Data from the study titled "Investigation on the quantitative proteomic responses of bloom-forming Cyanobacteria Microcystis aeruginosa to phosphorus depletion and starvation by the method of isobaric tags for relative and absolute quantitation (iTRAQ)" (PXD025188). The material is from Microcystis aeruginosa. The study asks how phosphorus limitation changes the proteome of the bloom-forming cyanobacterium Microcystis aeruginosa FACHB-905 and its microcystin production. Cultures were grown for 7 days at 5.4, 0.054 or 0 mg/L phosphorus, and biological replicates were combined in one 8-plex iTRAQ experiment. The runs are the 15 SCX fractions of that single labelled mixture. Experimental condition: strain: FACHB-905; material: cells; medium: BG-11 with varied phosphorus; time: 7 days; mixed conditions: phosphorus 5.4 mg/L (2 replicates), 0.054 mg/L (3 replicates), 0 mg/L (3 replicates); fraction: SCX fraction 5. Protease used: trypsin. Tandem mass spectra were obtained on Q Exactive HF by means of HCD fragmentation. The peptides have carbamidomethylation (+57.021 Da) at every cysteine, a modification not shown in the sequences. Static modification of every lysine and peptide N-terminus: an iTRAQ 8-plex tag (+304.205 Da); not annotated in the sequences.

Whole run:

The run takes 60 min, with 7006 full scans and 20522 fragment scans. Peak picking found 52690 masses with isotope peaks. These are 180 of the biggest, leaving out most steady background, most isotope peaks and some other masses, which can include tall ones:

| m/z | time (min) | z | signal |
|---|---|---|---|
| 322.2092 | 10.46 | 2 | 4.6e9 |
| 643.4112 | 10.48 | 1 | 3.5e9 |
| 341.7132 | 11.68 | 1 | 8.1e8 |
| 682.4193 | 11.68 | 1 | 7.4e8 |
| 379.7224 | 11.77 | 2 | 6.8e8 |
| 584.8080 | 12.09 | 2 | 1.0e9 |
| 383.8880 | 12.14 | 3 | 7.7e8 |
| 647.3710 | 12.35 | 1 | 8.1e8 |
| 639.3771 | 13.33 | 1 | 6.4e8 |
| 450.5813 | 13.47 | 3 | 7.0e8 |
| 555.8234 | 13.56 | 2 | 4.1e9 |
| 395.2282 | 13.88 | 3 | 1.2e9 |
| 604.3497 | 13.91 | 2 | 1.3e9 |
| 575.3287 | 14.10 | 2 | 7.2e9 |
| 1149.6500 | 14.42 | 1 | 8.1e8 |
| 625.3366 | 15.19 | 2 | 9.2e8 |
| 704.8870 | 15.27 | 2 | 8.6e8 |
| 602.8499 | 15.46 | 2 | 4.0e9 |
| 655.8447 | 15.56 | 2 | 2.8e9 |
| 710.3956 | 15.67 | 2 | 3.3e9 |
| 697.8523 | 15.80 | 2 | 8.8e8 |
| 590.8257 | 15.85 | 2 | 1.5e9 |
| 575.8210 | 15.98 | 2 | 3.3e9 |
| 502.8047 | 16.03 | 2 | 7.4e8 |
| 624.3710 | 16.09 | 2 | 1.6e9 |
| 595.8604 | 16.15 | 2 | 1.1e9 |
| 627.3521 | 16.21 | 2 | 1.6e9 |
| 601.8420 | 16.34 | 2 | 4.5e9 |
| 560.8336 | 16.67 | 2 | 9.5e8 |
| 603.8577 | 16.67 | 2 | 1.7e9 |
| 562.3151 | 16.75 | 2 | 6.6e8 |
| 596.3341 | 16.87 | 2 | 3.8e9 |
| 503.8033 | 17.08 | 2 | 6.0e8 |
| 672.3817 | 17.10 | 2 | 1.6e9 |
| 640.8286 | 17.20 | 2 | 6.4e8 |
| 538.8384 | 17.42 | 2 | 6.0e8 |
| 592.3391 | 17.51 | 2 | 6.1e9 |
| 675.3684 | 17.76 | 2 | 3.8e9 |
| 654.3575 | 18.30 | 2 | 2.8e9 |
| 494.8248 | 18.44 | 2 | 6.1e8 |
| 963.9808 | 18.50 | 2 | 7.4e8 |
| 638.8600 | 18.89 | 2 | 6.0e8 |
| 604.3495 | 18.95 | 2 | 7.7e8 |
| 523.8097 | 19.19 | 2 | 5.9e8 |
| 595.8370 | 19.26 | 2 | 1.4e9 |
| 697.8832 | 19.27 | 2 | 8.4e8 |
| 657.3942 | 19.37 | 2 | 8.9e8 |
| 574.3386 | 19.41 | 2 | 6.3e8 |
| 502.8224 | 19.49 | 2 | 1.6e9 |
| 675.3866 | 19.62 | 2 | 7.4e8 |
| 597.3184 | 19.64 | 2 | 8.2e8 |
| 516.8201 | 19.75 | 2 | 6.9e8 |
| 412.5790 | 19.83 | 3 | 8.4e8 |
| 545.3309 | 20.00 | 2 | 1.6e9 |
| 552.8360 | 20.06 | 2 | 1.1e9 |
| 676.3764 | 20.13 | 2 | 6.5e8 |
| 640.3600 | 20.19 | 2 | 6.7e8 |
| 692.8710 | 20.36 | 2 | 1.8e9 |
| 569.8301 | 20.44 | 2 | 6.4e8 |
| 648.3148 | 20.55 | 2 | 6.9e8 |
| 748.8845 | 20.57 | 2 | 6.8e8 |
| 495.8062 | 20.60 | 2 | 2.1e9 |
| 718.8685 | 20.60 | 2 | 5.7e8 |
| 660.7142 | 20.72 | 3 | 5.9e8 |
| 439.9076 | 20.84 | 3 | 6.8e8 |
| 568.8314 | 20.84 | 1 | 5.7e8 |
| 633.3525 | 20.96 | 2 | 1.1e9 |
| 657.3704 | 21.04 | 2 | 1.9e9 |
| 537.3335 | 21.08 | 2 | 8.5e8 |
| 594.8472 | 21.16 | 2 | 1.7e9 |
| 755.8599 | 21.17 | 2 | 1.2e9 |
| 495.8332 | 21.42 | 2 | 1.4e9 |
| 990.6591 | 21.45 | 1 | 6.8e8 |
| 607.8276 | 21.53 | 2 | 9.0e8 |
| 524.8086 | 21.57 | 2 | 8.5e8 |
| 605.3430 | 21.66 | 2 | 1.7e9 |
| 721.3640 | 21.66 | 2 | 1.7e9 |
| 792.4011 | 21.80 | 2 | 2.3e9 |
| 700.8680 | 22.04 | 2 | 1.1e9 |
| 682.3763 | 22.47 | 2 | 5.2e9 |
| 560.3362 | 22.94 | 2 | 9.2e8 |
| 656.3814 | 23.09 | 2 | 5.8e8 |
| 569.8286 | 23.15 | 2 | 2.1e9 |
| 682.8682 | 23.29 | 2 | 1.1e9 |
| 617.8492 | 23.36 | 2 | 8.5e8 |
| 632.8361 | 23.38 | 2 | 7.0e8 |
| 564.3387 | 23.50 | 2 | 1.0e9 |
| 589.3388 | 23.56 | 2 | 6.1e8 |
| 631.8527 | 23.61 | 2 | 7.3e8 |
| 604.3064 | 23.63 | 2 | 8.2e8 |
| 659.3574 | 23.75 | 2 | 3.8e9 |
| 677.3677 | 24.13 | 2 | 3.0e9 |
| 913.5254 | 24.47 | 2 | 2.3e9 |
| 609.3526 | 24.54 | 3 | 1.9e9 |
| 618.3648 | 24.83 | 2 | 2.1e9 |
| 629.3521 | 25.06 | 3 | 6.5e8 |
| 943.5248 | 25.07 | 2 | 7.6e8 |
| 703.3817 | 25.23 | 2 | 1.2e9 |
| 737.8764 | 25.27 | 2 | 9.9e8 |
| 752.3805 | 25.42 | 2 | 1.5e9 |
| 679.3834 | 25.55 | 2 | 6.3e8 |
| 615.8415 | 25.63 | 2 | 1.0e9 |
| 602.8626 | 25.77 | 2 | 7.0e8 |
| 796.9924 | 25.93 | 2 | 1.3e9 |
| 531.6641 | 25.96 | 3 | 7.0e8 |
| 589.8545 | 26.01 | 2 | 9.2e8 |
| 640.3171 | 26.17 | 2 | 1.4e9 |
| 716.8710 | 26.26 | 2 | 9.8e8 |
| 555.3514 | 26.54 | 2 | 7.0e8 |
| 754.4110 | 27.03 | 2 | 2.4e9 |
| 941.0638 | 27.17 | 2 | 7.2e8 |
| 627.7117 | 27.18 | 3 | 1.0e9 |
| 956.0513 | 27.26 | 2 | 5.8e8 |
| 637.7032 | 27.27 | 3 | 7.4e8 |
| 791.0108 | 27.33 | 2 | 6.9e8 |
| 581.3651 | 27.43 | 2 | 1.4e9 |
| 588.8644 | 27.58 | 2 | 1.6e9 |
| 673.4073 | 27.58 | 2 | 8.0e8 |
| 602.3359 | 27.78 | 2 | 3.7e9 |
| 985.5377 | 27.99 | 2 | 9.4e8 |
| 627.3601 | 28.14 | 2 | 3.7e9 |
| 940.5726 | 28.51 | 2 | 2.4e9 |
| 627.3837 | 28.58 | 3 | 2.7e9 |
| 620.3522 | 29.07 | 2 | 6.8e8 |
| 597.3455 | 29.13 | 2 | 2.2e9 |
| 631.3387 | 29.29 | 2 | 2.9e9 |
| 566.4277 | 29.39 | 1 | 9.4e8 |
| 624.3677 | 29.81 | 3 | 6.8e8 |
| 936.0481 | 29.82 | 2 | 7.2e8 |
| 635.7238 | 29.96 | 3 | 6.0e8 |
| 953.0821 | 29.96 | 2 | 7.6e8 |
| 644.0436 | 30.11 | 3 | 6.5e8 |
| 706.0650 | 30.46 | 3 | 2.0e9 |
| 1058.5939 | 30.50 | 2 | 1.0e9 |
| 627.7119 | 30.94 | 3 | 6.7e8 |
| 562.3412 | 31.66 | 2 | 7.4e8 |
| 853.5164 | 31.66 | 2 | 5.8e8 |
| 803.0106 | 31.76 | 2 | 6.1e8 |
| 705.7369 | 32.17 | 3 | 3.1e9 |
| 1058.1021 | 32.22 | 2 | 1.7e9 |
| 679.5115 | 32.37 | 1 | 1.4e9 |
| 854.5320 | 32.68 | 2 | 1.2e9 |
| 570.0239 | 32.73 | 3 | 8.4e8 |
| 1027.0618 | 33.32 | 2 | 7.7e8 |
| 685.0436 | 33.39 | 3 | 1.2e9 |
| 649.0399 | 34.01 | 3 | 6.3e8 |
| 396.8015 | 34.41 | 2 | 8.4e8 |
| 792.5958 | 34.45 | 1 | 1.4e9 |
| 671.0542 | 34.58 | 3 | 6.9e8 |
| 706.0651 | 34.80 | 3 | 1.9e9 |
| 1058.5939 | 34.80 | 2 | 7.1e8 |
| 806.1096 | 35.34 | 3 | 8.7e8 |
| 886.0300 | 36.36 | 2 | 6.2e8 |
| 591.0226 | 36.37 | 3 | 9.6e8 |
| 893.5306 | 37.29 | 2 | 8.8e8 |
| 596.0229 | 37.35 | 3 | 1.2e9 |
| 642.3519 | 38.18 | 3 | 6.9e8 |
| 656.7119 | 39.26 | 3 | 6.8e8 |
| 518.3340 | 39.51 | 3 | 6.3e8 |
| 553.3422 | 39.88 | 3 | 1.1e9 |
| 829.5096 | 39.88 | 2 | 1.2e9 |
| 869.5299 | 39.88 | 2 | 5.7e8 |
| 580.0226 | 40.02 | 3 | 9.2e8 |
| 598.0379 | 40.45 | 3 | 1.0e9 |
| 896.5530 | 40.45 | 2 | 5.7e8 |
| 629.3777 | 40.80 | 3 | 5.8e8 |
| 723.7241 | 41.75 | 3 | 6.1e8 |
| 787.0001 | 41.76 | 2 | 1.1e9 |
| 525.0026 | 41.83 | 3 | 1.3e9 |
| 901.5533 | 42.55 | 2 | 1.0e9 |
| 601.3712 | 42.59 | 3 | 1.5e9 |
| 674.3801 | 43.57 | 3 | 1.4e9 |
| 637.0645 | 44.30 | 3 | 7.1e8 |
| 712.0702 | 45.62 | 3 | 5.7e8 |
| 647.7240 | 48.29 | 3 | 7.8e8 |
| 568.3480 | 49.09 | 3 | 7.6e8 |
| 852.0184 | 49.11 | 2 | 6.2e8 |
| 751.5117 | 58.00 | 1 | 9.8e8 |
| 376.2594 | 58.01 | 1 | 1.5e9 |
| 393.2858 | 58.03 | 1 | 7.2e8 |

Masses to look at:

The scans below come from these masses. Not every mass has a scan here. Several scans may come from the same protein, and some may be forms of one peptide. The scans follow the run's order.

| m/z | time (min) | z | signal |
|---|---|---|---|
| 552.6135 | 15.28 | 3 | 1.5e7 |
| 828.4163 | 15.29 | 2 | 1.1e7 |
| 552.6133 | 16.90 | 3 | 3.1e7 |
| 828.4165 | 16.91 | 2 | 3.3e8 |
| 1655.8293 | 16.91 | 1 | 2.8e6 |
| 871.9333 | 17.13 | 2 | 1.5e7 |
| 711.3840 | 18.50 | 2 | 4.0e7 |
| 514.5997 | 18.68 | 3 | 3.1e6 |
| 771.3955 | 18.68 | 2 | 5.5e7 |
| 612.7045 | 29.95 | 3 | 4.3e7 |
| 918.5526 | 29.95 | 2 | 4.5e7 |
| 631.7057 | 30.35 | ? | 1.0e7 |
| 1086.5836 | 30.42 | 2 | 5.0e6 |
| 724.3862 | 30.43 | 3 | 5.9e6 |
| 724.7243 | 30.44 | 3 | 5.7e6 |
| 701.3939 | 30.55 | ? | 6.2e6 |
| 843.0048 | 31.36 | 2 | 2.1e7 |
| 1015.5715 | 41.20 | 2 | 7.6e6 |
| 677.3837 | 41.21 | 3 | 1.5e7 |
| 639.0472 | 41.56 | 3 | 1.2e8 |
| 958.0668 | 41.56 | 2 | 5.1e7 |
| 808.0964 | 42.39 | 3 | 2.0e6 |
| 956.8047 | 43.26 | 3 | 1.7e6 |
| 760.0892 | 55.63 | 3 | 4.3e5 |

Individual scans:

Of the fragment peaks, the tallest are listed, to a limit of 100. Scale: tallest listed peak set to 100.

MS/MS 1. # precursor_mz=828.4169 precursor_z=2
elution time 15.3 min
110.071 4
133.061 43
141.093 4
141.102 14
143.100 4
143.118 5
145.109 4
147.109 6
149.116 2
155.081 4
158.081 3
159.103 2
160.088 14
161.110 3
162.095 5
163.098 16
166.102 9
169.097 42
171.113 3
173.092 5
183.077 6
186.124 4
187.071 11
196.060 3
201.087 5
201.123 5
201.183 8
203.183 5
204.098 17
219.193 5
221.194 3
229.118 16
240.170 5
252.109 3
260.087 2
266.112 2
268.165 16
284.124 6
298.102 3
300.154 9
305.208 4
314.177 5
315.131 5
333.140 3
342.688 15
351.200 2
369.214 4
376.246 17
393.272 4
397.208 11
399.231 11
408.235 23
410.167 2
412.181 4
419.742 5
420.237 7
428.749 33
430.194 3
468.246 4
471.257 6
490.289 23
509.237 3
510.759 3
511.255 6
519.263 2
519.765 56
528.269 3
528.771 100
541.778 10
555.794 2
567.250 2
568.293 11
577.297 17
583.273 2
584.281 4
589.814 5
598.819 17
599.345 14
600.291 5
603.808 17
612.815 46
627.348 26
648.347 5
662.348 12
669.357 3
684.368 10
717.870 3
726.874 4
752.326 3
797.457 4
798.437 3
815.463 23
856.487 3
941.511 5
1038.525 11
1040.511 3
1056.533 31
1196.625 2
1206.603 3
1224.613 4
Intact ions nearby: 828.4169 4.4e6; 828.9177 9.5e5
Ions assigned: 133.06 -> y1 +N; 204.10 -> y2 +A; 333.14 -> y3 +E; 600.29 -> y6 +PAV; 376.25 -> b1 +A; 490.29 -> b2 +N; 627.35 -> b3 +H; 684.37 -> b4 +G; 797.46 -> b5 +L; 941.51 -> b7 +SG; 471.26 -> b7^2; 1056.53 -> b8 +D; 528.77 -> b8^2; 577.30 -> b9^2 +P; 1224.61 -> b10 +A; 612.82 -> b10^2; 662.35 -> b11^2 +V; 726.87 -> b12^2 +E; 187.07 -> y2-NH3; 315.13 -> y3-H2O; 583.27 -> y6-NH3; 1038.53 -> b8-H2O; 519.77 -> b8-H2O^2; 568.29 -> b9-H2O^2; 1206.60 -> b10-H2O; 603.81 -> b10-H2O^2; 717.87 -> b12-H2O^2; 599.35 -> a3; 1196.63 -> a10; 141.10 -> PA-CO internal; 143.12 -> GL-CO internal; 169.10 -> PA internal; 171.11 -> GL internal; 173.09 -> EA-CO internal; 183.08 -> EA-H2O internal; 201.09 -> EA internal; 201.12 -> LS internal; 229.12 -> VE internal; 252.11 -> NH internal; 260.09 -> SGD internal; 268.17 -> PAV internal; 284.12 -> DPA internal; 300.15 -> AVE internal; 397.21 -> PAVE internal; 468.25 -> PAVEA internal; 110.07 -> immonium H
Interpretation: ANHGLSGDPAVEAN (99%)

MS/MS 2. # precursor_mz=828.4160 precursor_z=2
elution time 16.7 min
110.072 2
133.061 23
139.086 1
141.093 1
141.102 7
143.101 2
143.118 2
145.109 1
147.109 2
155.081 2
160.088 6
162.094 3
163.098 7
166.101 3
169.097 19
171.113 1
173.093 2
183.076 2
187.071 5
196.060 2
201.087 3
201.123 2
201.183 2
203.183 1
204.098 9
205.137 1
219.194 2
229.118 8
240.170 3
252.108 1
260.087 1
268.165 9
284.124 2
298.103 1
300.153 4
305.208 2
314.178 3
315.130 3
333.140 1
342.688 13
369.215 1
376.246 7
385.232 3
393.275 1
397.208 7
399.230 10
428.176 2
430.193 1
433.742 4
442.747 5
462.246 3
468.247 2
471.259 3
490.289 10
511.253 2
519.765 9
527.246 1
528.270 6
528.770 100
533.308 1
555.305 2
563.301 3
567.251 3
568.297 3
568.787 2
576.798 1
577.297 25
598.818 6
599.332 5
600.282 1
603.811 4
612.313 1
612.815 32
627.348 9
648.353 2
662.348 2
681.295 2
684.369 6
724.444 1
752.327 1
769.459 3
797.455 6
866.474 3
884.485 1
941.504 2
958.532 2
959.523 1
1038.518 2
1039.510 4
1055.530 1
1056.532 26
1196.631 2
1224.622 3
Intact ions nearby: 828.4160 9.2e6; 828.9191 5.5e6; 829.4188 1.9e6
Same precursor as scan 1. Shared peaks include that scan's b8^2, b9^2, b10, b10^2, b11^2, y1, y2 and y3.
Ions assigned: 133.06 -> y1 +N; 204.10 -> y2 +A; 333.14 -> y3 +E; 376.25 -> b1 +A; 490.29 -> b2 +N; 627.35 -> b3 +H; 684.37 -> b4 +G; 797.46 -> b5 +L; 884.49 -> b6 +S; 941.50 -> b7 +G; 471.26 -> b7^2; 1056.53 -> b8 +D; 528.77 -> b8^2; 577.30 -> b9^2 +P; 1224.62 -> b10 +A; 612.82 -> b10^2; 662.35 -> b11^2 +V; 187.07 -> y2-NH3; 315.13 -> y3-H2O; 866.47 -> b6-H2O; 462.25 -> b7-H2O^2; 1038.52 -> b8-H2O; 1039.51 -> b8-NH3; 519.77 -> b8-H2O^2; 568.30 -> b9-H2O^2; 568.79 -> b9-NH3^2; 603.81 -> b10-H2O^2; 769.46 -> a5; 1196.63 -> a10; 141.10 -> PA-CO internal; 143.12 -> GL-CO internal; 169.10 -> PA internal; 171.11 -> GL internal; 173.09 -> EA-CO internal; 183.08 -> EA-H2O internal; 201.09 -> EA internal; 201.12 -> LS internal; 229.12 -> VE internal; 252.11 -> NH internal; 260.09 -> SGD internal; 268.17 -> PAV internal; 284.12 -> DPA internal; 300.15 -> AVE internal; 397.21 -> PAVE internal; 468.25 -> PAVEA internal; 110.07 -> immonium H
Interpretation: ANHGLSGDPAVEAN (99%)

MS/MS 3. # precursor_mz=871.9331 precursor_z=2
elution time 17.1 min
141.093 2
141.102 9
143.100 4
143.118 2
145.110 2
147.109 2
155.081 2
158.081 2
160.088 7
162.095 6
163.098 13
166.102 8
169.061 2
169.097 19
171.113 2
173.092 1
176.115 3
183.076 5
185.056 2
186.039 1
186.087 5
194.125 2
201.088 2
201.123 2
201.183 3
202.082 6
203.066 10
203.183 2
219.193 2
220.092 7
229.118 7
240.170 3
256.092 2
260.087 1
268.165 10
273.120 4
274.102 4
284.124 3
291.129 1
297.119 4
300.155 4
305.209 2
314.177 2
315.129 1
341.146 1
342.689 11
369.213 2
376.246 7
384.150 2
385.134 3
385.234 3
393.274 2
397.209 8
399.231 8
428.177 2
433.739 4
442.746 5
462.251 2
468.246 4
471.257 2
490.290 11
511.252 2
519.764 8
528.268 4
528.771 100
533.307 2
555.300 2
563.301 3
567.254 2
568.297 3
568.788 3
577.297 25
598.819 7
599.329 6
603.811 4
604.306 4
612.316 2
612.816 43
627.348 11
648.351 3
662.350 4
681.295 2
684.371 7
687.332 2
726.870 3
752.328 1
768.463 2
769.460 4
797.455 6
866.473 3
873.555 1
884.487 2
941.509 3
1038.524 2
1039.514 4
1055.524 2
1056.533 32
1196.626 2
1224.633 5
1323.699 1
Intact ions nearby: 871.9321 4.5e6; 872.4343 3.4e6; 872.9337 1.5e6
Against scan 1, this peptide measures about 87.03 Da heavier. The peaks in common include that scan's b7^2, b8, b8^2, b9^2, b10, b10^2, b11^2 and b12^2. Moved by the same mass: that scan's y1 to 220.09 (y2 here), y2 to 291.13 (y3 here), y6 to 687.33 (y7 here).
Ions assigned: 220.09 -> y2 +NS; 291.13 -> y3 +A; 687.33 -> y7; 376.25 -> b1 +A; 490.29 -> b2 +N; 627.35 -> b3 +H; 684.37 -> b4 +G; 797.46 -> b5 +L; 884.49 -> b6 +S; 941.51 -> b7 +G; 471.26 -> b7^2; 1056.53 -> b8 +D; 528.77 -> b8^2; 577.30 -> b9^2 +P; 1224.63 -> b10 +A; 612.82 -> b10^2; 1323.70 -> b11 +V; 662.35 -> b11^2; 726.87 -> b12^2 +E; 202.08 -> y2-H2O; 203.07 -> y2-NH3; 273.12 -> y3-H2O; 274.10 -> y3-NH3; 866.47 -> b6-H2O; 462.25 -> b7-H2O^2; 1038.52 -> b8-H2O; 1039.51 -> b8-NH3; 519.76 -> b8-H2O^2; 568.30 -> b9-H2O^2; 568.79 -> b9-NH3^2; 603.81 -> b10-H2O^2; 604.31 -> b10-NH3^2; 769.46 -> a5; 1196.63 -> a10; 141.10 -> PA-CO internal; 143.12 -> GL-CO internal; 169.10 -> PA internal; 171.11 -> GL internal; 173.09 -> EA-CO internal; 183.08 -> EA-H2O internal; 186.09 -> AN internal; 201.09 -> EA internal; 201.12 -> LS internal; 229.12 -> VE internal; 260.09 -> SGD internal; 268.17 -> PAV internal; 284.12 -> DPA internal; 297.12 -> EAN-H2O internal; 300.16 -> AVE internal; 315.13 -> EAN internal; 341.15 -> GDPA internal; 397.21 -> PAVE internal; 468.25 -> PAVEA internal
Interpretation: ANHGLSGDPAVEANS (99%)

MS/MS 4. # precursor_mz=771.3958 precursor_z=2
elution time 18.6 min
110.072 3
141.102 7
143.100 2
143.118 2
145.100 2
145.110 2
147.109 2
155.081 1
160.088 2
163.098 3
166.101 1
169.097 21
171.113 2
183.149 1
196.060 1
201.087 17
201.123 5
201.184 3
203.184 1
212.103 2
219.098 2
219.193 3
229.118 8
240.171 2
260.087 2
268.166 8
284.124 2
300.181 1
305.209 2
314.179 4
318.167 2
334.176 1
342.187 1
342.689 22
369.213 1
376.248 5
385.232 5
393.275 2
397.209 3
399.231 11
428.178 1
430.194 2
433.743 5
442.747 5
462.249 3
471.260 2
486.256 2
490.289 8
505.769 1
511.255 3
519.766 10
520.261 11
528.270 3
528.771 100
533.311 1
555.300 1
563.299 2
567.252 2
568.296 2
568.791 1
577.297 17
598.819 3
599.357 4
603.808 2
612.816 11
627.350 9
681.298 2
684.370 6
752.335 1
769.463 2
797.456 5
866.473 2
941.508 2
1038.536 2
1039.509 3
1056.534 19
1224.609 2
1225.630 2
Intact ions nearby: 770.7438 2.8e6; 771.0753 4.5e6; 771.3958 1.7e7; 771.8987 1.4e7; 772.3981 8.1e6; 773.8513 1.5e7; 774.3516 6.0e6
Compared with scan 2, this peptide measures about 114.04 Da lighter. The peaks in common include that scan's b4, b5, b7, b7^2, b8, b8^2, b9^2 and b10^2. Moved by the same mass: scan 2's y3 to 219.10 (y2 here).
Ions assigned: 219.10 -> y2 +EA; 318.17 -> y3 +V; 486.26 -> y5 +PA; 376.25 -> b1 +A; 490.29 -> b2 +N; 627.35 -> b3 +H; 684.37 -> b4 +G; 797.46 -> b5 +L; 442.75 -> b6^2 +S; 941.51 -> b7 +G; 471.26 -> b7^2; 1056.53 -> b8 +D; 528.77 -> b8^2; 577.30 -> b9^2 +P; 612.82 -> b10^2 +A; 201.09 -> y2-H2O; 866.47 -> b6-H2O; 433.74 -> b6-H2O^2; 462.25 -> b7-H2O^2; 1039.51 -> b8-NH3; 519.77 -> b8-H2O^2; 520.26 -> b8-NH3^2; 568.30 -> b9-H2O^2; 603.81 -> b10-H2O^2; 599.36 -> a3; 769.46 -> a5; 141.10 -> PA-CO internal; 143.12 -> GL-CO internal; 169.10 -> PA internal; 171.11 -> GL internal; 201.12 -> LS internal; 229.12 -> VE internal; 260.09 -> SGD internal; 268.17 -> PAV internal; 284.12 -> DPA internal; 397.21 -> PAVE internal; 110.07 -> immonium H; 305.21 -> whole tag
Interpretation: ANHGLSGDPAVEA (99%)

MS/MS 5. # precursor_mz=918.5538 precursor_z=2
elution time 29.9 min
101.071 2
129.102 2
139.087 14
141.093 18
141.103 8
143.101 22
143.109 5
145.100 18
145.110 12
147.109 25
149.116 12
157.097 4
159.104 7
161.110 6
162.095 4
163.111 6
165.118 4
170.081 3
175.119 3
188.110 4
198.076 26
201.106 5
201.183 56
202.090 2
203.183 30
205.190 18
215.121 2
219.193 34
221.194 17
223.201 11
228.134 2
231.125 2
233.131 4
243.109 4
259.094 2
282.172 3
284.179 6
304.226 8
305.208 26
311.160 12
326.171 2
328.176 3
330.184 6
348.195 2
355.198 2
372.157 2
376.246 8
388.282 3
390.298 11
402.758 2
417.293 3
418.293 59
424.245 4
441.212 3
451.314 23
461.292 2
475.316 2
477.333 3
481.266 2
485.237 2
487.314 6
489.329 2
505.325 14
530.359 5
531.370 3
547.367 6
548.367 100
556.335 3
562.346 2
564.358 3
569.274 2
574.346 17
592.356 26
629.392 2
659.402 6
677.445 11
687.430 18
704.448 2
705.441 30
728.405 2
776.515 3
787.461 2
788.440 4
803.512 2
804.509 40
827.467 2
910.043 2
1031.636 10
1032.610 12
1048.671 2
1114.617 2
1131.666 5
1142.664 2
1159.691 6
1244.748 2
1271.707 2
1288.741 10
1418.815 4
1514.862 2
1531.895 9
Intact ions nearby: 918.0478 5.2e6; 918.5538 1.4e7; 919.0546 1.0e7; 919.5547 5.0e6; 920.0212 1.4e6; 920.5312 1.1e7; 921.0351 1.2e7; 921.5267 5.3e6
Ions assigned: 451.31 -> y1 +K; 548.37 -> y2 +P; 1131.67 -> y7; 1244.75 -> y8 +I; 1418.82 -> y10 +SS; 418.29 -> b1 +L; 505.33 -> b2 +S; 592.36 -> b3 +S; 705.44 -> b4 +I; 804.51 -> b5 +V; 1031.64 -> b7 +LN; 1159.69 -> b8 +Q; 1288.74 -> b9 +E; 530.36 -> y2-H2O; 659.40 -> y3-H2O; 787.46 -> y4-H2O; 788.44 -> y4-NH3; 487.31 -> b2-H2O; 574.35 -> b3-H2O; 687.43 -> b4-H2O; 1142.66 -> b8-NH3; 1271.71 -> b9-NH3; 390.30 -> a1; 477.33 -> a2; 564.36 -> a3; 677.45 -> a4; 776.52 -> a5; 910.04 -> precursor-NH3^2; 228.13 -> LN internal; 243.11 -> NQ internal; 101.07 -> immonium Q; 305.21 -> whole tag
Interpretation: LSSIVLNQEPK (99%)

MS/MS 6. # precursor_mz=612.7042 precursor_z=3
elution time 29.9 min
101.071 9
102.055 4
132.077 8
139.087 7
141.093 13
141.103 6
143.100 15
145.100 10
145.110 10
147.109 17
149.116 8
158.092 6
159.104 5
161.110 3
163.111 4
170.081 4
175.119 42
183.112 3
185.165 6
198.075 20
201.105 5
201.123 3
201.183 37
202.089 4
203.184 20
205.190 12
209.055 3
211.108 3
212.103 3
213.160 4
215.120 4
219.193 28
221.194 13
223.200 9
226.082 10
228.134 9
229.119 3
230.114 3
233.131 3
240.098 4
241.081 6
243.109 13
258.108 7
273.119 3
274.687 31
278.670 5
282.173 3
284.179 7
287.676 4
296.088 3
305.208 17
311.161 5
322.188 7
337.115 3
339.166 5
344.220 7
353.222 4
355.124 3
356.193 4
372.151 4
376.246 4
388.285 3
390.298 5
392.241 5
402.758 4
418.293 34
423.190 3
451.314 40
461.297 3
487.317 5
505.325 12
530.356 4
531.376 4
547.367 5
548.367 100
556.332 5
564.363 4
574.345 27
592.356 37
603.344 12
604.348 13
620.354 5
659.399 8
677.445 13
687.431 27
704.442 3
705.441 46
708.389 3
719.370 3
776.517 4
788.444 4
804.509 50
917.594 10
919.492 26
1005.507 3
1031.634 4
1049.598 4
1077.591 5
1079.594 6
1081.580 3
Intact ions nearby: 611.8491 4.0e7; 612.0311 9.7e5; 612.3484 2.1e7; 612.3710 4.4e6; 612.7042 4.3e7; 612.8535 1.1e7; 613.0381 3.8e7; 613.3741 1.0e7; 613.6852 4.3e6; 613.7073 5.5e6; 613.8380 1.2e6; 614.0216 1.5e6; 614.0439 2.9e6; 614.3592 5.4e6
Same neutral mass as scan 5, in a different charge state and at about the same time. Recurring here: that scan's b1, b2, b3, b4, b5, b7, y1 and y2.
Ions assigned: 451.31 -> y1 +K; 548.37 -> y2 +P; 274.69 -> y2^2; 418.29 -> b1 +L; 505.33 -> b2 +S; 592.36 -> b3 +S; 705.44 -> b4 +I; 804.51 -> b5 +V; 917.59 -> b6 +L; 1031.63 -> b7 +N; 530.36 -> y2-H2O; 659.40 -> y3-H2O; 788.44 -> y4-NH3; 487.32 -> b2-H2O; 574.35 -> b3-H2O; 687.43 -> b4-H2O; 390.30 -> a1; 564.36 -> a3; 677.45 -> a4; 776.52 -> a5; 183.11 -> SI-H2O internal; 185.17 -> IV-CO internal; 201.12 -> SI internal; 213.16 -> IV internal; 228.13 -> LN internal; 230.11 -> QE-CO internal; 240.10 -> QE-H2O internal; 243.11 -> NQ internal; 258.11 -> QE internal; 372.15 -> NQE internal; 101.07 -> immonium Q; 102.06 -> immonium E; 305.21 -> whole tag
Interpretation: LSSIVLNQEPK (99%)

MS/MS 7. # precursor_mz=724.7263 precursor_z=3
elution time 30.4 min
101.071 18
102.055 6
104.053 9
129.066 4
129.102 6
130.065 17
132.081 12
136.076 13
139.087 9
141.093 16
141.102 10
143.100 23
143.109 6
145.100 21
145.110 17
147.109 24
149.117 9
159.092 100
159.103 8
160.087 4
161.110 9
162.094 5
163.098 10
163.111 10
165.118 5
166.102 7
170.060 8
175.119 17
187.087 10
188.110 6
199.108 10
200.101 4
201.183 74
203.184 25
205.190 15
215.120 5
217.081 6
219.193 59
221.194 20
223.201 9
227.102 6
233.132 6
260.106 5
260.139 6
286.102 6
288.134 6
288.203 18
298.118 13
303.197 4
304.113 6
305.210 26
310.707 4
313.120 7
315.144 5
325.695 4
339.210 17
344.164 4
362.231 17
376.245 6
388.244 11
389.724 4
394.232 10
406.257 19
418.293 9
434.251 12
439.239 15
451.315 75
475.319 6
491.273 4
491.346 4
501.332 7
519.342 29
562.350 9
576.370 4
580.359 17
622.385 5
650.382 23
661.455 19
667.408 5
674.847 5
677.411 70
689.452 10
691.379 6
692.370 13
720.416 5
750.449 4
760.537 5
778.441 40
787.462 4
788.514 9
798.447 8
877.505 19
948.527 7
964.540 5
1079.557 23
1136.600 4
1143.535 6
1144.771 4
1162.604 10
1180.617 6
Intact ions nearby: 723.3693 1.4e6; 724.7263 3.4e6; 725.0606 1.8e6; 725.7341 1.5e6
Ions assigned: 451.32 -> y1 +K; 580.36 -> y2 +E; 677.41 -> y3 +P; 339.21 -> y3^2; 406.26 -> b1 +T; 519.34 -> b2 +L; 650.38 -> b3 +M; 778.44 -> b4 +Q; 877.51 -> b5 +V; 964.54 -> b6 +S; 1079.56 -> b7 +D; 1180.62 -> b8 +T; 562.35 -> y2-H2O; 787.46 -> y4-H2O; 394.23 -> y4-H2O^2; 501.33 -> b2-H2O; 1162.60 -> b8-H2O; 491.35 -> a2; 622.39 -> a3; 750.45 -> a4; 286.10 -> SDT-H2O internal; 304.11 -> SDT internal; 101.07 -> immonium Q; 102.06 -> immonium E; 104.05 -> immonium M; 159.09 -> immonium W; 305.21 -> whole tag
Interpretation: TLMQVSDTWQPEK as its M+1 isotope (99%)

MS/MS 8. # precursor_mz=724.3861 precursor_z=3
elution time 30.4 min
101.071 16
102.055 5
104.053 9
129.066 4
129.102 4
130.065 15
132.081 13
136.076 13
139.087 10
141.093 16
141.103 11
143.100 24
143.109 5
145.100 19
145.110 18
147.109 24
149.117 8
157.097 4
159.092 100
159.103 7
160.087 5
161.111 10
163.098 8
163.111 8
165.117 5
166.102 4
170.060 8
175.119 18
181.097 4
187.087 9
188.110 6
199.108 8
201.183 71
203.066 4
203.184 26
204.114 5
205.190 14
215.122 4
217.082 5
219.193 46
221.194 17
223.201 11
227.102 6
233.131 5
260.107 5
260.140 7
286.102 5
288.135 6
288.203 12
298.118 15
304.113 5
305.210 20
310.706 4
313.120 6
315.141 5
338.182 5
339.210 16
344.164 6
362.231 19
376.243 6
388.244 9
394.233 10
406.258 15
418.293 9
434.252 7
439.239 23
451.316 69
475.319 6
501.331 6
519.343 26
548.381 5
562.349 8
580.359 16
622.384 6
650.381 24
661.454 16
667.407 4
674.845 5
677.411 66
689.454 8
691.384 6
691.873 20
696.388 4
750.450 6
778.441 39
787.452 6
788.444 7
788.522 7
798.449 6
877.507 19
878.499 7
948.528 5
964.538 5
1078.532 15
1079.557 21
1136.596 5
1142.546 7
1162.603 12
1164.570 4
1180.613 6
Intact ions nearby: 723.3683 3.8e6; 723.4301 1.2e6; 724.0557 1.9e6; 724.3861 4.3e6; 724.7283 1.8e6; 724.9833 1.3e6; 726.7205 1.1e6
Ions assigned: 451.32 -> y1 +K; 580.36 -> y2 +E; 677.41 -> y3 +P; 339.21 -> y3^2; 406.26 -> b1 +T; 519.34 -> b2 +L; 650.38 -> b3 +M; 778.44 -> b4 +Q; 877.51 -> b5 +V; 964.54 -> b6 +S; 1079.56 -> b7 +D; 1180.61 -> b8 +T; 562.35 -> y2-H2O; 787.45 -> y4-H2O; 788.44 -> y4-NH3; 394.23 -> y4-H2O^2; 501.33 -> b2-H2O; 1162.60 -> b8-H2O; 622.38 -> a3; 286.10 -> SDT-H2O internal; 304.11 -> SDT internal; 101.07 -> immonium Q; 102.06 -> immonium E; 104.05 -> immonium M; 159.09 -> immonium W; 305.21 -> whole tag
Interpretation: TLMQVSDTWQPEK (90%)

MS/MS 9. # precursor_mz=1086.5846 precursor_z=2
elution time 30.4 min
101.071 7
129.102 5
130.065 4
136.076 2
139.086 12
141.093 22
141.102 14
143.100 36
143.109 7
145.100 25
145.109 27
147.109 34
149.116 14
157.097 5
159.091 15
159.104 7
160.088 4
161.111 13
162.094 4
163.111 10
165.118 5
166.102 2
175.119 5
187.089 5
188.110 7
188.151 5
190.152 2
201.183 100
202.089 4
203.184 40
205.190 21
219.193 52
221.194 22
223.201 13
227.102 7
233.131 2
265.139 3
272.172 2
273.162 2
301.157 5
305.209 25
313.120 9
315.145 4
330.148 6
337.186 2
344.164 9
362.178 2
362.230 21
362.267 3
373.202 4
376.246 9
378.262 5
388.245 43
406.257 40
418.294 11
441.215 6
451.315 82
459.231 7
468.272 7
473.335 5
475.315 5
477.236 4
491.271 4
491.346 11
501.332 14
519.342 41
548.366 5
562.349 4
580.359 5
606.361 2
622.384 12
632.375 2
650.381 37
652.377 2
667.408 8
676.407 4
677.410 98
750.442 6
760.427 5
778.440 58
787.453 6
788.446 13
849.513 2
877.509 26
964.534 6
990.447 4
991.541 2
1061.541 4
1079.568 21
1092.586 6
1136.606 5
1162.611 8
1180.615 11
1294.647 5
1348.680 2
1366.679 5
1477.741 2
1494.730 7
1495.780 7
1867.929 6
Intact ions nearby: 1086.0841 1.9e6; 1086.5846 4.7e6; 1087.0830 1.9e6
Ions assigned: 451.32 -> y1 +K; 580.36 -> y2 +E; 677.41 -> y3 +P; 991.54 -> y5 +WQ; 1092.59 -> y6 +T; 1294.65 -> y8 +SD; 406.26 -> b1 +T; 519.34 -> b2 +L; 650.38 -> b3 +M; 778.44 -> b4 +Q; 877.51 -> b5 +V; 964.53 -> b6 +S; 1079.57 -> b7 +D; 1180.62 -> b8 +T; 1366.68 -> b9 +W; 1494.73 -> b10 +Q; 562.35 -> y2-H2O; 787.45 -> y4-H2O; 788.45 -> y4-NH3; 501.33 -> b2-H2O; 632.38 -> b3-H2O; 760.43 -> b4-H2O; 1061.54 -> b7-H2O; 1162.61 -> b8-H2O; 1348.68 -> b9-H2O; 1477.74 -> b10-NH3; 378.26 -> a1; 491.35 -> a2; 622.38 -> a3; 750.44 -> a4; 849.51 -> a5; 227.10 -> PE internal; 315.15 -> WQ internal; 101.07 -> immonium Q; 159.09 -> immonium W; 305.21 -> whole tag
Interpretation: TLMQVSDTWQPEK as its M+1 isotope (99%)

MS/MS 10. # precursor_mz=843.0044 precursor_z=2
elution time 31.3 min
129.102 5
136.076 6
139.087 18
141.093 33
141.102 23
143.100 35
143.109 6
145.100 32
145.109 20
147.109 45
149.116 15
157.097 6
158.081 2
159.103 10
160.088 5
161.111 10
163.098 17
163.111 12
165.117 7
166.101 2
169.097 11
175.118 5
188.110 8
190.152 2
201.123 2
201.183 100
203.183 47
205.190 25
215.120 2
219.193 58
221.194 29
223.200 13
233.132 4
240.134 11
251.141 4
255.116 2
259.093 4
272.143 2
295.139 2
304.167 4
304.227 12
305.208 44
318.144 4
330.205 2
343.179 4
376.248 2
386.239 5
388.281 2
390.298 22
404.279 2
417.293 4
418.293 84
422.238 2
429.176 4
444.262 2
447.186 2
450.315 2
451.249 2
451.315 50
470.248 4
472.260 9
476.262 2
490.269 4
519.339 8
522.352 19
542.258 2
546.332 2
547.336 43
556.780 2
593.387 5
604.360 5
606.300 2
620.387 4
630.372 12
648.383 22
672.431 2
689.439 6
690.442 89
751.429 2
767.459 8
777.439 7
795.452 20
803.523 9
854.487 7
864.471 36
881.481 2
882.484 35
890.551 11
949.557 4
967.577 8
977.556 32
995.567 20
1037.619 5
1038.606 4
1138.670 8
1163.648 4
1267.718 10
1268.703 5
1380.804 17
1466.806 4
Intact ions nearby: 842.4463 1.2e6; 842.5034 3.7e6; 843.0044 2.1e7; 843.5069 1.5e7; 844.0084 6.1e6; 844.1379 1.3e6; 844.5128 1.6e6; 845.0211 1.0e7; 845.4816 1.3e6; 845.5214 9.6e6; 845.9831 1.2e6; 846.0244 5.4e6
Ions assigned: 451.32 -> y1 +K; 522.35 -> y2 +A; 593.39 -> y3 +A; 690.44 -> y4 +P; 803.52 -> y5 +L; 890.55 -> y6 +S; 1037.62 -> y7 +F; 1138.67 -> y8 +T; 1267.72 -> y9 +E; 418.29 -> b1 +I; 547.34 -> b2 +E; 648.38 -> b3 +T; 795.45 -> b4 +F; 882.48 -> b5 +S; 995.57 -> b6 +L; 1163.65 -> b8 +PA; 672.43 -> y4-H2O; 630.37 -> b3-H2O; 777.44 -> b4-H2O; 864.47 -> b5-H2O; 977.56 -> b6-H2O; 390.30 -> a1; 519.34 -> a2; 620.39 -> a3; 767.46 -> a4; 854.49 -> a5; 240.13 -> PAA internal; 305.21 -> whole tag
Interpretation: IETFSLPAAK (99%)

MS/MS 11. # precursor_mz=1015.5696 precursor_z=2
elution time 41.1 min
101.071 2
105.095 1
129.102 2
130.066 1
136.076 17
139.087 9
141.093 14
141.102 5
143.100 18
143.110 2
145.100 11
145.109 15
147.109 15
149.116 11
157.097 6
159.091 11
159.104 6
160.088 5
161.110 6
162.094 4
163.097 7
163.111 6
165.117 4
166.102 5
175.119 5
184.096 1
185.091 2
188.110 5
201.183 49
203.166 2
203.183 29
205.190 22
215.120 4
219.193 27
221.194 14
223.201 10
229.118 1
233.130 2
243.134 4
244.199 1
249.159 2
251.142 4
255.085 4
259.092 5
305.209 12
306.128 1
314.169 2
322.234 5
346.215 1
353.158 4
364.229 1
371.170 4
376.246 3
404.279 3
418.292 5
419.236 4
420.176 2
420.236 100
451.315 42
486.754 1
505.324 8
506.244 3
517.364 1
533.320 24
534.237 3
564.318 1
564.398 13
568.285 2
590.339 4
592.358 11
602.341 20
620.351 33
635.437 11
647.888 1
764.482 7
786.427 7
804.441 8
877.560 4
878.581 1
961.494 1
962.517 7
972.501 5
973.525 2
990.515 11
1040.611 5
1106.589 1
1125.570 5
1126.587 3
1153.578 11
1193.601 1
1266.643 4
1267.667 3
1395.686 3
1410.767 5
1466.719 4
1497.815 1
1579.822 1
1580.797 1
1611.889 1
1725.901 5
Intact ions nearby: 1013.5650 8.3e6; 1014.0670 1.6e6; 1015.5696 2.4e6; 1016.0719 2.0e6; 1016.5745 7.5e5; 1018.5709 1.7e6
Ions assigned: 451.32 -> y1 +K; 564.40 -> y2 +L; 635.44 -> y3 +A; 764.48 -> y4 +E; 877.56 -> y5 +I; 1040.61 -> y6 +Y; 1410.77 -> y9 +PSW; 1497.82 -> y10 +S; 420.24 -> b1 +D; 533.32 -> b2 +L; 620.35 -> b3 +S; 804.44 -> b5 +PS; 990.52 -> b6 +W; 1153.58 -> b7 +Y; 1266.64 -> b8 +I; 1395.69 -> b9 +E; 1466.72 -> b10 +A; 1579.82 -> b11 +L; 602.34 -> b3-H2O; 786.43 -> b5-H2O; 972.50 -> b6-H2O; 505.32 -> a2; 592.36 -> a3; 962.52 -> a6; 157.10 -> SP-CO internal; 185.09 -> SP internal; 243.13 -> IE internal; 314.17 -> IEA internal; 353.16 -> PSW-H2O internal; 371.17 -> PSW internal; 136.08 -> immonium Y; 159.09 -> immonium W; 305.21 -> whole tag
Interpretation: DLSPSWYIEALK (99%)

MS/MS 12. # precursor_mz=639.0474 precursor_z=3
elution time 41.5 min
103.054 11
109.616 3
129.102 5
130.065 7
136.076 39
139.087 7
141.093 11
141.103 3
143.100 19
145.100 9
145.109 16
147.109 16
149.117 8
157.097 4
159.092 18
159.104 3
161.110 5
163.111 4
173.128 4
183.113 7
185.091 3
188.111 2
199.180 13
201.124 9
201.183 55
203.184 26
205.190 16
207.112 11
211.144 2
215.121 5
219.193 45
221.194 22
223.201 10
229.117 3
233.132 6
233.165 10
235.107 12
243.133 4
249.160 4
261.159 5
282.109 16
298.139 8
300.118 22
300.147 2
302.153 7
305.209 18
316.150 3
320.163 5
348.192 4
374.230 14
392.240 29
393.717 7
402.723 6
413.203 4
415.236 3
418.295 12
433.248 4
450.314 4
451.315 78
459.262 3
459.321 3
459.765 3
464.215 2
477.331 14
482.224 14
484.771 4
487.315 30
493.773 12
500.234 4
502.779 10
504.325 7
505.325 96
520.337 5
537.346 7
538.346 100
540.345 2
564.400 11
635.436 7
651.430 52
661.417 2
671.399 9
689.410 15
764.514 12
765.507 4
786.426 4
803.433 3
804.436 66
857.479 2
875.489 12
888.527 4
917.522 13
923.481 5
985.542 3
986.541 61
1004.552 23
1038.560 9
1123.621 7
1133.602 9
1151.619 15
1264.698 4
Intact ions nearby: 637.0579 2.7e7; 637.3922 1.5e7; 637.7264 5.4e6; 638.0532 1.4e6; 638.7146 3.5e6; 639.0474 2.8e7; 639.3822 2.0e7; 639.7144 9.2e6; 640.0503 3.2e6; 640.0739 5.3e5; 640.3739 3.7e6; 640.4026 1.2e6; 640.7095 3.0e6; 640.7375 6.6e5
Compared with scan 11, the neutral mass is about 115.00 Da lighter. Shared peaks include that scan's y1, y2 and y3. Moved by the same mass: scan 11's b7 to 1038.56 (b6 here).
Ions assigned: 451.32 -> y1 +K; 564.40 -> y2 +L; 635.44 -> y3 +A; 418.30 -> b1 +L; 505.33 -> b2 +S; 689.41 -> b4 +PS; 875.49 -> b5 +W; 1038.56 -> b6 +Y; 374.23 -> y4-NH3^2; 487.32 -> b2-H2O; 671.40 -> b4-H2O; 857.48 -> b5-H2O; 477.33 -> a2; 661.42 -> a4; 136.08 -> immonium Y; 159.09 -> immonium W; 305.21 -> whole tag
Interpretation: LSPSWYIEALK (90%)

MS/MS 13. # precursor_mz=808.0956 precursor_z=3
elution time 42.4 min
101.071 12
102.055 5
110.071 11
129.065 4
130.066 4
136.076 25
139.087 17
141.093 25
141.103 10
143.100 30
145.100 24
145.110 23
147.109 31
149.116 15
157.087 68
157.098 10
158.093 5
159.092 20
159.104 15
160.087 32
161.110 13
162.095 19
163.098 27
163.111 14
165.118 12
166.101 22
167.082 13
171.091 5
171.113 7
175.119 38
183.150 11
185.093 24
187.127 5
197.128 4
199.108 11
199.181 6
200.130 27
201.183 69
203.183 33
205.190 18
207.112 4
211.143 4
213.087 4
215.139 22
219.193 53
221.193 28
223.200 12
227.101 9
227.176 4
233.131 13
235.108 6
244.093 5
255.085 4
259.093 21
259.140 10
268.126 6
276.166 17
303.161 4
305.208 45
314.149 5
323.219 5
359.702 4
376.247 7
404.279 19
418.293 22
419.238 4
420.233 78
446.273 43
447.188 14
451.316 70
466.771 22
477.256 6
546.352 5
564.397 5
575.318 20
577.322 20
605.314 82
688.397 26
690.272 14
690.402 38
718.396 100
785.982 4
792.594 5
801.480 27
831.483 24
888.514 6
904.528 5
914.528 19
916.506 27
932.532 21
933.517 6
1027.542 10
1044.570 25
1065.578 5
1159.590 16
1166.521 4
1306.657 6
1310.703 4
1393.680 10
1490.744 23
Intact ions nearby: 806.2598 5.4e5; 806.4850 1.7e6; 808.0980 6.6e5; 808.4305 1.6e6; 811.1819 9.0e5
Ions assigned: 175.12 -> y1 +R; 276.17 -> y2 +T; 446.27 -> y4 +GI; 575.32 -> y5 +E; 688.40 -> y6 +L; 801.48 -> y7 +I; 916.51 -> y8 +D; 1044.57 -> y9 +Q; 1159.59 -> y10 +D; 1306.66 -> y11 +F; 1393.68 -> y12 +S; 1490.74 -> y13 +P; 420.23 -> b1 +N[Deamidated]; 477.26 -> b2 +G; 605.31 -> b3 +Q; 718.40 -> b4 +L; 831.48 -> b5 +I; 932.53 -> b6 +T; 158.09 -> y1-NH3; 259.14 -> y2-NH3; 1027.54 -> y9-NH3; 914.53 -> b6-H2O; 577.32 -> a3; 690.40 -> a4; 447.19 -> PSFD internal; 690.27 -> PSFDQD internal; 101.07 -> immonium Q; 102.06 -> immonium E
Interpretation: N[Deamidated]GQLITPSFDQDILEGITR (99%)

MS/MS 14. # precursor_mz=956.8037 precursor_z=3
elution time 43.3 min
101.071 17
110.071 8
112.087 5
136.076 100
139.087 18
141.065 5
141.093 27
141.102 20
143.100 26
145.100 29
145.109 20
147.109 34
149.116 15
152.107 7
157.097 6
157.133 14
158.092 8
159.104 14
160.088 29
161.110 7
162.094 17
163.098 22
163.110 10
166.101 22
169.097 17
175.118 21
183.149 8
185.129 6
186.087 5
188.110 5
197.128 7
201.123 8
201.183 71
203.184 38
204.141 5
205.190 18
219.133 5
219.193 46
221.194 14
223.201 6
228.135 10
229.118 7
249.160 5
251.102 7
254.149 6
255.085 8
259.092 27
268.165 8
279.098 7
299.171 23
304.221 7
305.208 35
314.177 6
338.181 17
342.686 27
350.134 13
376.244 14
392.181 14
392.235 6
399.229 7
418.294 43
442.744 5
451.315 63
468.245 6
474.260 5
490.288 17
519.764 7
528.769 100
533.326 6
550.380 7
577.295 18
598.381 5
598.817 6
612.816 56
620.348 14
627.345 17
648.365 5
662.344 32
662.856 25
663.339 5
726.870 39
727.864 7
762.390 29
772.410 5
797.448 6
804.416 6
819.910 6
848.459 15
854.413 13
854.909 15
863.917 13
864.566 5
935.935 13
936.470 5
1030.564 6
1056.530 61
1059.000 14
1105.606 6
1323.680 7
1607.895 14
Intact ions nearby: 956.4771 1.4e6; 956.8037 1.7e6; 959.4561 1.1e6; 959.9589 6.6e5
Ions assigned: 219.13 -> y2 +LS; 376.24 -> b1 +A; 490.29 -> b2 +N; 627.35 -> b3 +H; 314.18 -> b3^2; 342.69 -> b4^2 +G; 797.45 -> b5 +L; 399.23 -> b5^2; 442.74 -> b6^2 +S; 1056.53 -> b8 +GD; 528.77 -> b8^2; 577.30 -> b9^2 +P; 612.82 -> b10^2 +A; 1323.68 -> b11 +V; 662.34 -> b11^2; 726.87 -> b12^2 +E; 762.39 -> b13^2 +A; 819.91 -> b14^2 +N[Deamidated]; 1059.00 -> b18^2; 201.12 -> y2-H2O; 519.76 -> b8-H2O^2; 854.41 -> b15-H2O^2; 854.91 -> b15-NH3^2; 935.94 -> b16-H2O^2; 268.17 -> PAV internal; 299.17 -> AIN internal; 350.13 -> DYA internal; 392.18 -> YID internal; 468.25 -> PAVEA internal; 110.07 -> immonium H; 136.08 -> immonium Y; 305.21 -> whole tag
Interpretation: ANHGLSGDPAVEAN[Deamidated]SYIDYAINALS as its M+1 isotope (85%)

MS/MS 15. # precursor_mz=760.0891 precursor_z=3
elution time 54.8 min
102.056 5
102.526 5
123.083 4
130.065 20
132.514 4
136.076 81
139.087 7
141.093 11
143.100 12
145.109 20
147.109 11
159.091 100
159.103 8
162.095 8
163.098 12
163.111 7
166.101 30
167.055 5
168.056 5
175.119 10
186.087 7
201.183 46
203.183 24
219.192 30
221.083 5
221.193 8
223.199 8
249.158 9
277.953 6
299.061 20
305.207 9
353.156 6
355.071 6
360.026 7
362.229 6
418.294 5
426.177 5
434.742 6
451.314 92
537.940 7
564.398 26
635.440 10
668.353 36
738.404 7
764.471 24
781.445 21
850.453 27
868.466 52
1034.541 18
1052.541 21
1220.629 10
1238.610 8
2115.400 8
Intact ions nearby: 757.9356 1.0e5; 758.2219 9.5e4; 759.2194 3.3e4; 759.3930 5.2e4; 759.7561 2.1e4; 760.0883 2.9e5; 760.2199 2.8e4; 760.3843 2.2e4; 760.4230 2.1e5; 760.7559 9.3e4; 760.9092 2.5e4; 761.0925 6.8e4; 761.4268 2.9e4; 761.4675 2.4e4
Compared with scan 11, the neutral mass is about 248.12 Da heavier. Shared peaks include scan 11's y1, y2, y3 and y4. Shifted by that mass: scan 11's b1 to 668.35 (b3 here), b2 to 781.45 (b4 here), b3 to 868.47 (b5 here), b5 to 1052.54 (b7 here), b6 to 1238.61 (b8 here).
Ions assigned: 451.31 -> y1 +K; 564.40 -> y2 +L; 635.44 -> y3 +A; 764.47 -> y4 +E; 668.35 -> b3 +TFD; 781.45 -> b4 +L; 868.47 -> b5 +S; 1052.54 -> b7 +PS; 1238.61 -> b8 +W; 850.45 -> b5-H2O; 1034.54 -> b7-H2O; 1220.63 -> b8-H2O; 102.06 -> immonium E; 136.08 -> immonium Y; 159.09 -> immonium W
Interpretation: TFDLSPSWYIEALK (99%)

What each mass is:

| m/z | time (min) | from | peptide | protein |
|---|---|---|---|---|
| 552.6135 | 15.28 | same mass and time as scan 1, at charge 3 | ANHGLSGDPAVEAN | cpcA1 |
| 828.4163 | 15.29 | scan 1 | ANHGLSGDPAVEAN | cpcA1 |
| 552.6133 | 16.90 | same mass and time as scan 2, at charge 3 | ANHGLSGDPAVEAN | cpcA1 |
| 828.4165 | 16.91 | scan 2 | ANHGLSGDPAVEAN | cpcA1 |
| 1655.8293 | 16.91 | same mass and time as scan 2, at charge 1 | ANHGLSGDPAVEAN | cpcA1 |
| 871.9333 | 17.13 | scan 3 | ANHGLSGDPAVEANS | cpcA1 |
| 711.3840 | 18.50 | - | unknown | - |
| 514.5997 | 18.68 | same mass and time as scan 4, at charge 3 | ANHGLSGDPAVEA | cpcA1 |
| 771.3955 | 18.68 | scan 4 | ANHGLSGDPAVEA | cpcA1 |
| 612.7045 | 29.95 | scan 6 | LSSIVLNQEPK | ilvE |
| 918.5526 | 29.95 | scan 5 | LSSIVLNQEPK | ilvE |
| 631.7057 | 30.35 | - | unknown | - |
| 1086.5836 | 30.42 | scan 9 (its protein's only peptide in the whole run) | TLMQVSDTWQPEK as its M+1 isotope | comB (rests on one peptide) |
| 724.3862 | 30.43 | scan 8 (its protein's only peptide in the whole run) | TLMQVSDTWQPEK | comB (rests on one peptide) |
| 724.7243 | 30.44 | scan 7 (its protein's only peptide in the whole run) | TLMQVSDTWQPEK as its M+1 isotope | comB (rests on one peptide) |
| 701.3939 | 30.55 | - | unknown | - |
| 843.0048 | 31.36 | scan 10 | IETFSLPAAK | ilvE |
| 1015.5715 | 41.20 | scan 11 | DLSPSWYIEALK | cpcA1 |
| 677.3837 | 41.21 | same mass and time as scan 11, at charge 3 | DLSPSWYIEALK | cpcA1 |
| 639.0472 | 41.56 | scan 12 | LSPSWYIEALK | cpcA1 |
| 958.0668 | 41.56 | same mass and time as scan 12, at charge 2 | LSPSWYIEALK | cpcA1 |
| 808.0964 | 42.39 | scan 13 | N[Deamidated]GQLITPSFDQDILEGITR | ilvE |
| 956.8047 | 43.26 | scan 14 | ANHGLSGDPAVEAN[Deamidated]SYIDYAINALS as its M+1 isotope | cpcA1 |
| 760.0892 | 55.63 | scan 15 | TFDLSPSWYIEALK | cpcA1 |

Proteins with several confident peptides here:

- Scans 1, 2, 3, 4, 11, 12, 14 and 15: 7 peptides of Phycocyanin alpha subunit (cpcA1, B0JHB6). These scans cover residues 121-134 and 138-162 of its 162 residues.
- Scans 5, 6, 10 and 13: 3 peptides of Branched-chain-amino-acid aminotransferase (ilvE, B0JQ09). These scans cover residues 205-223, 268-277 and 287-297 of its 307 residues.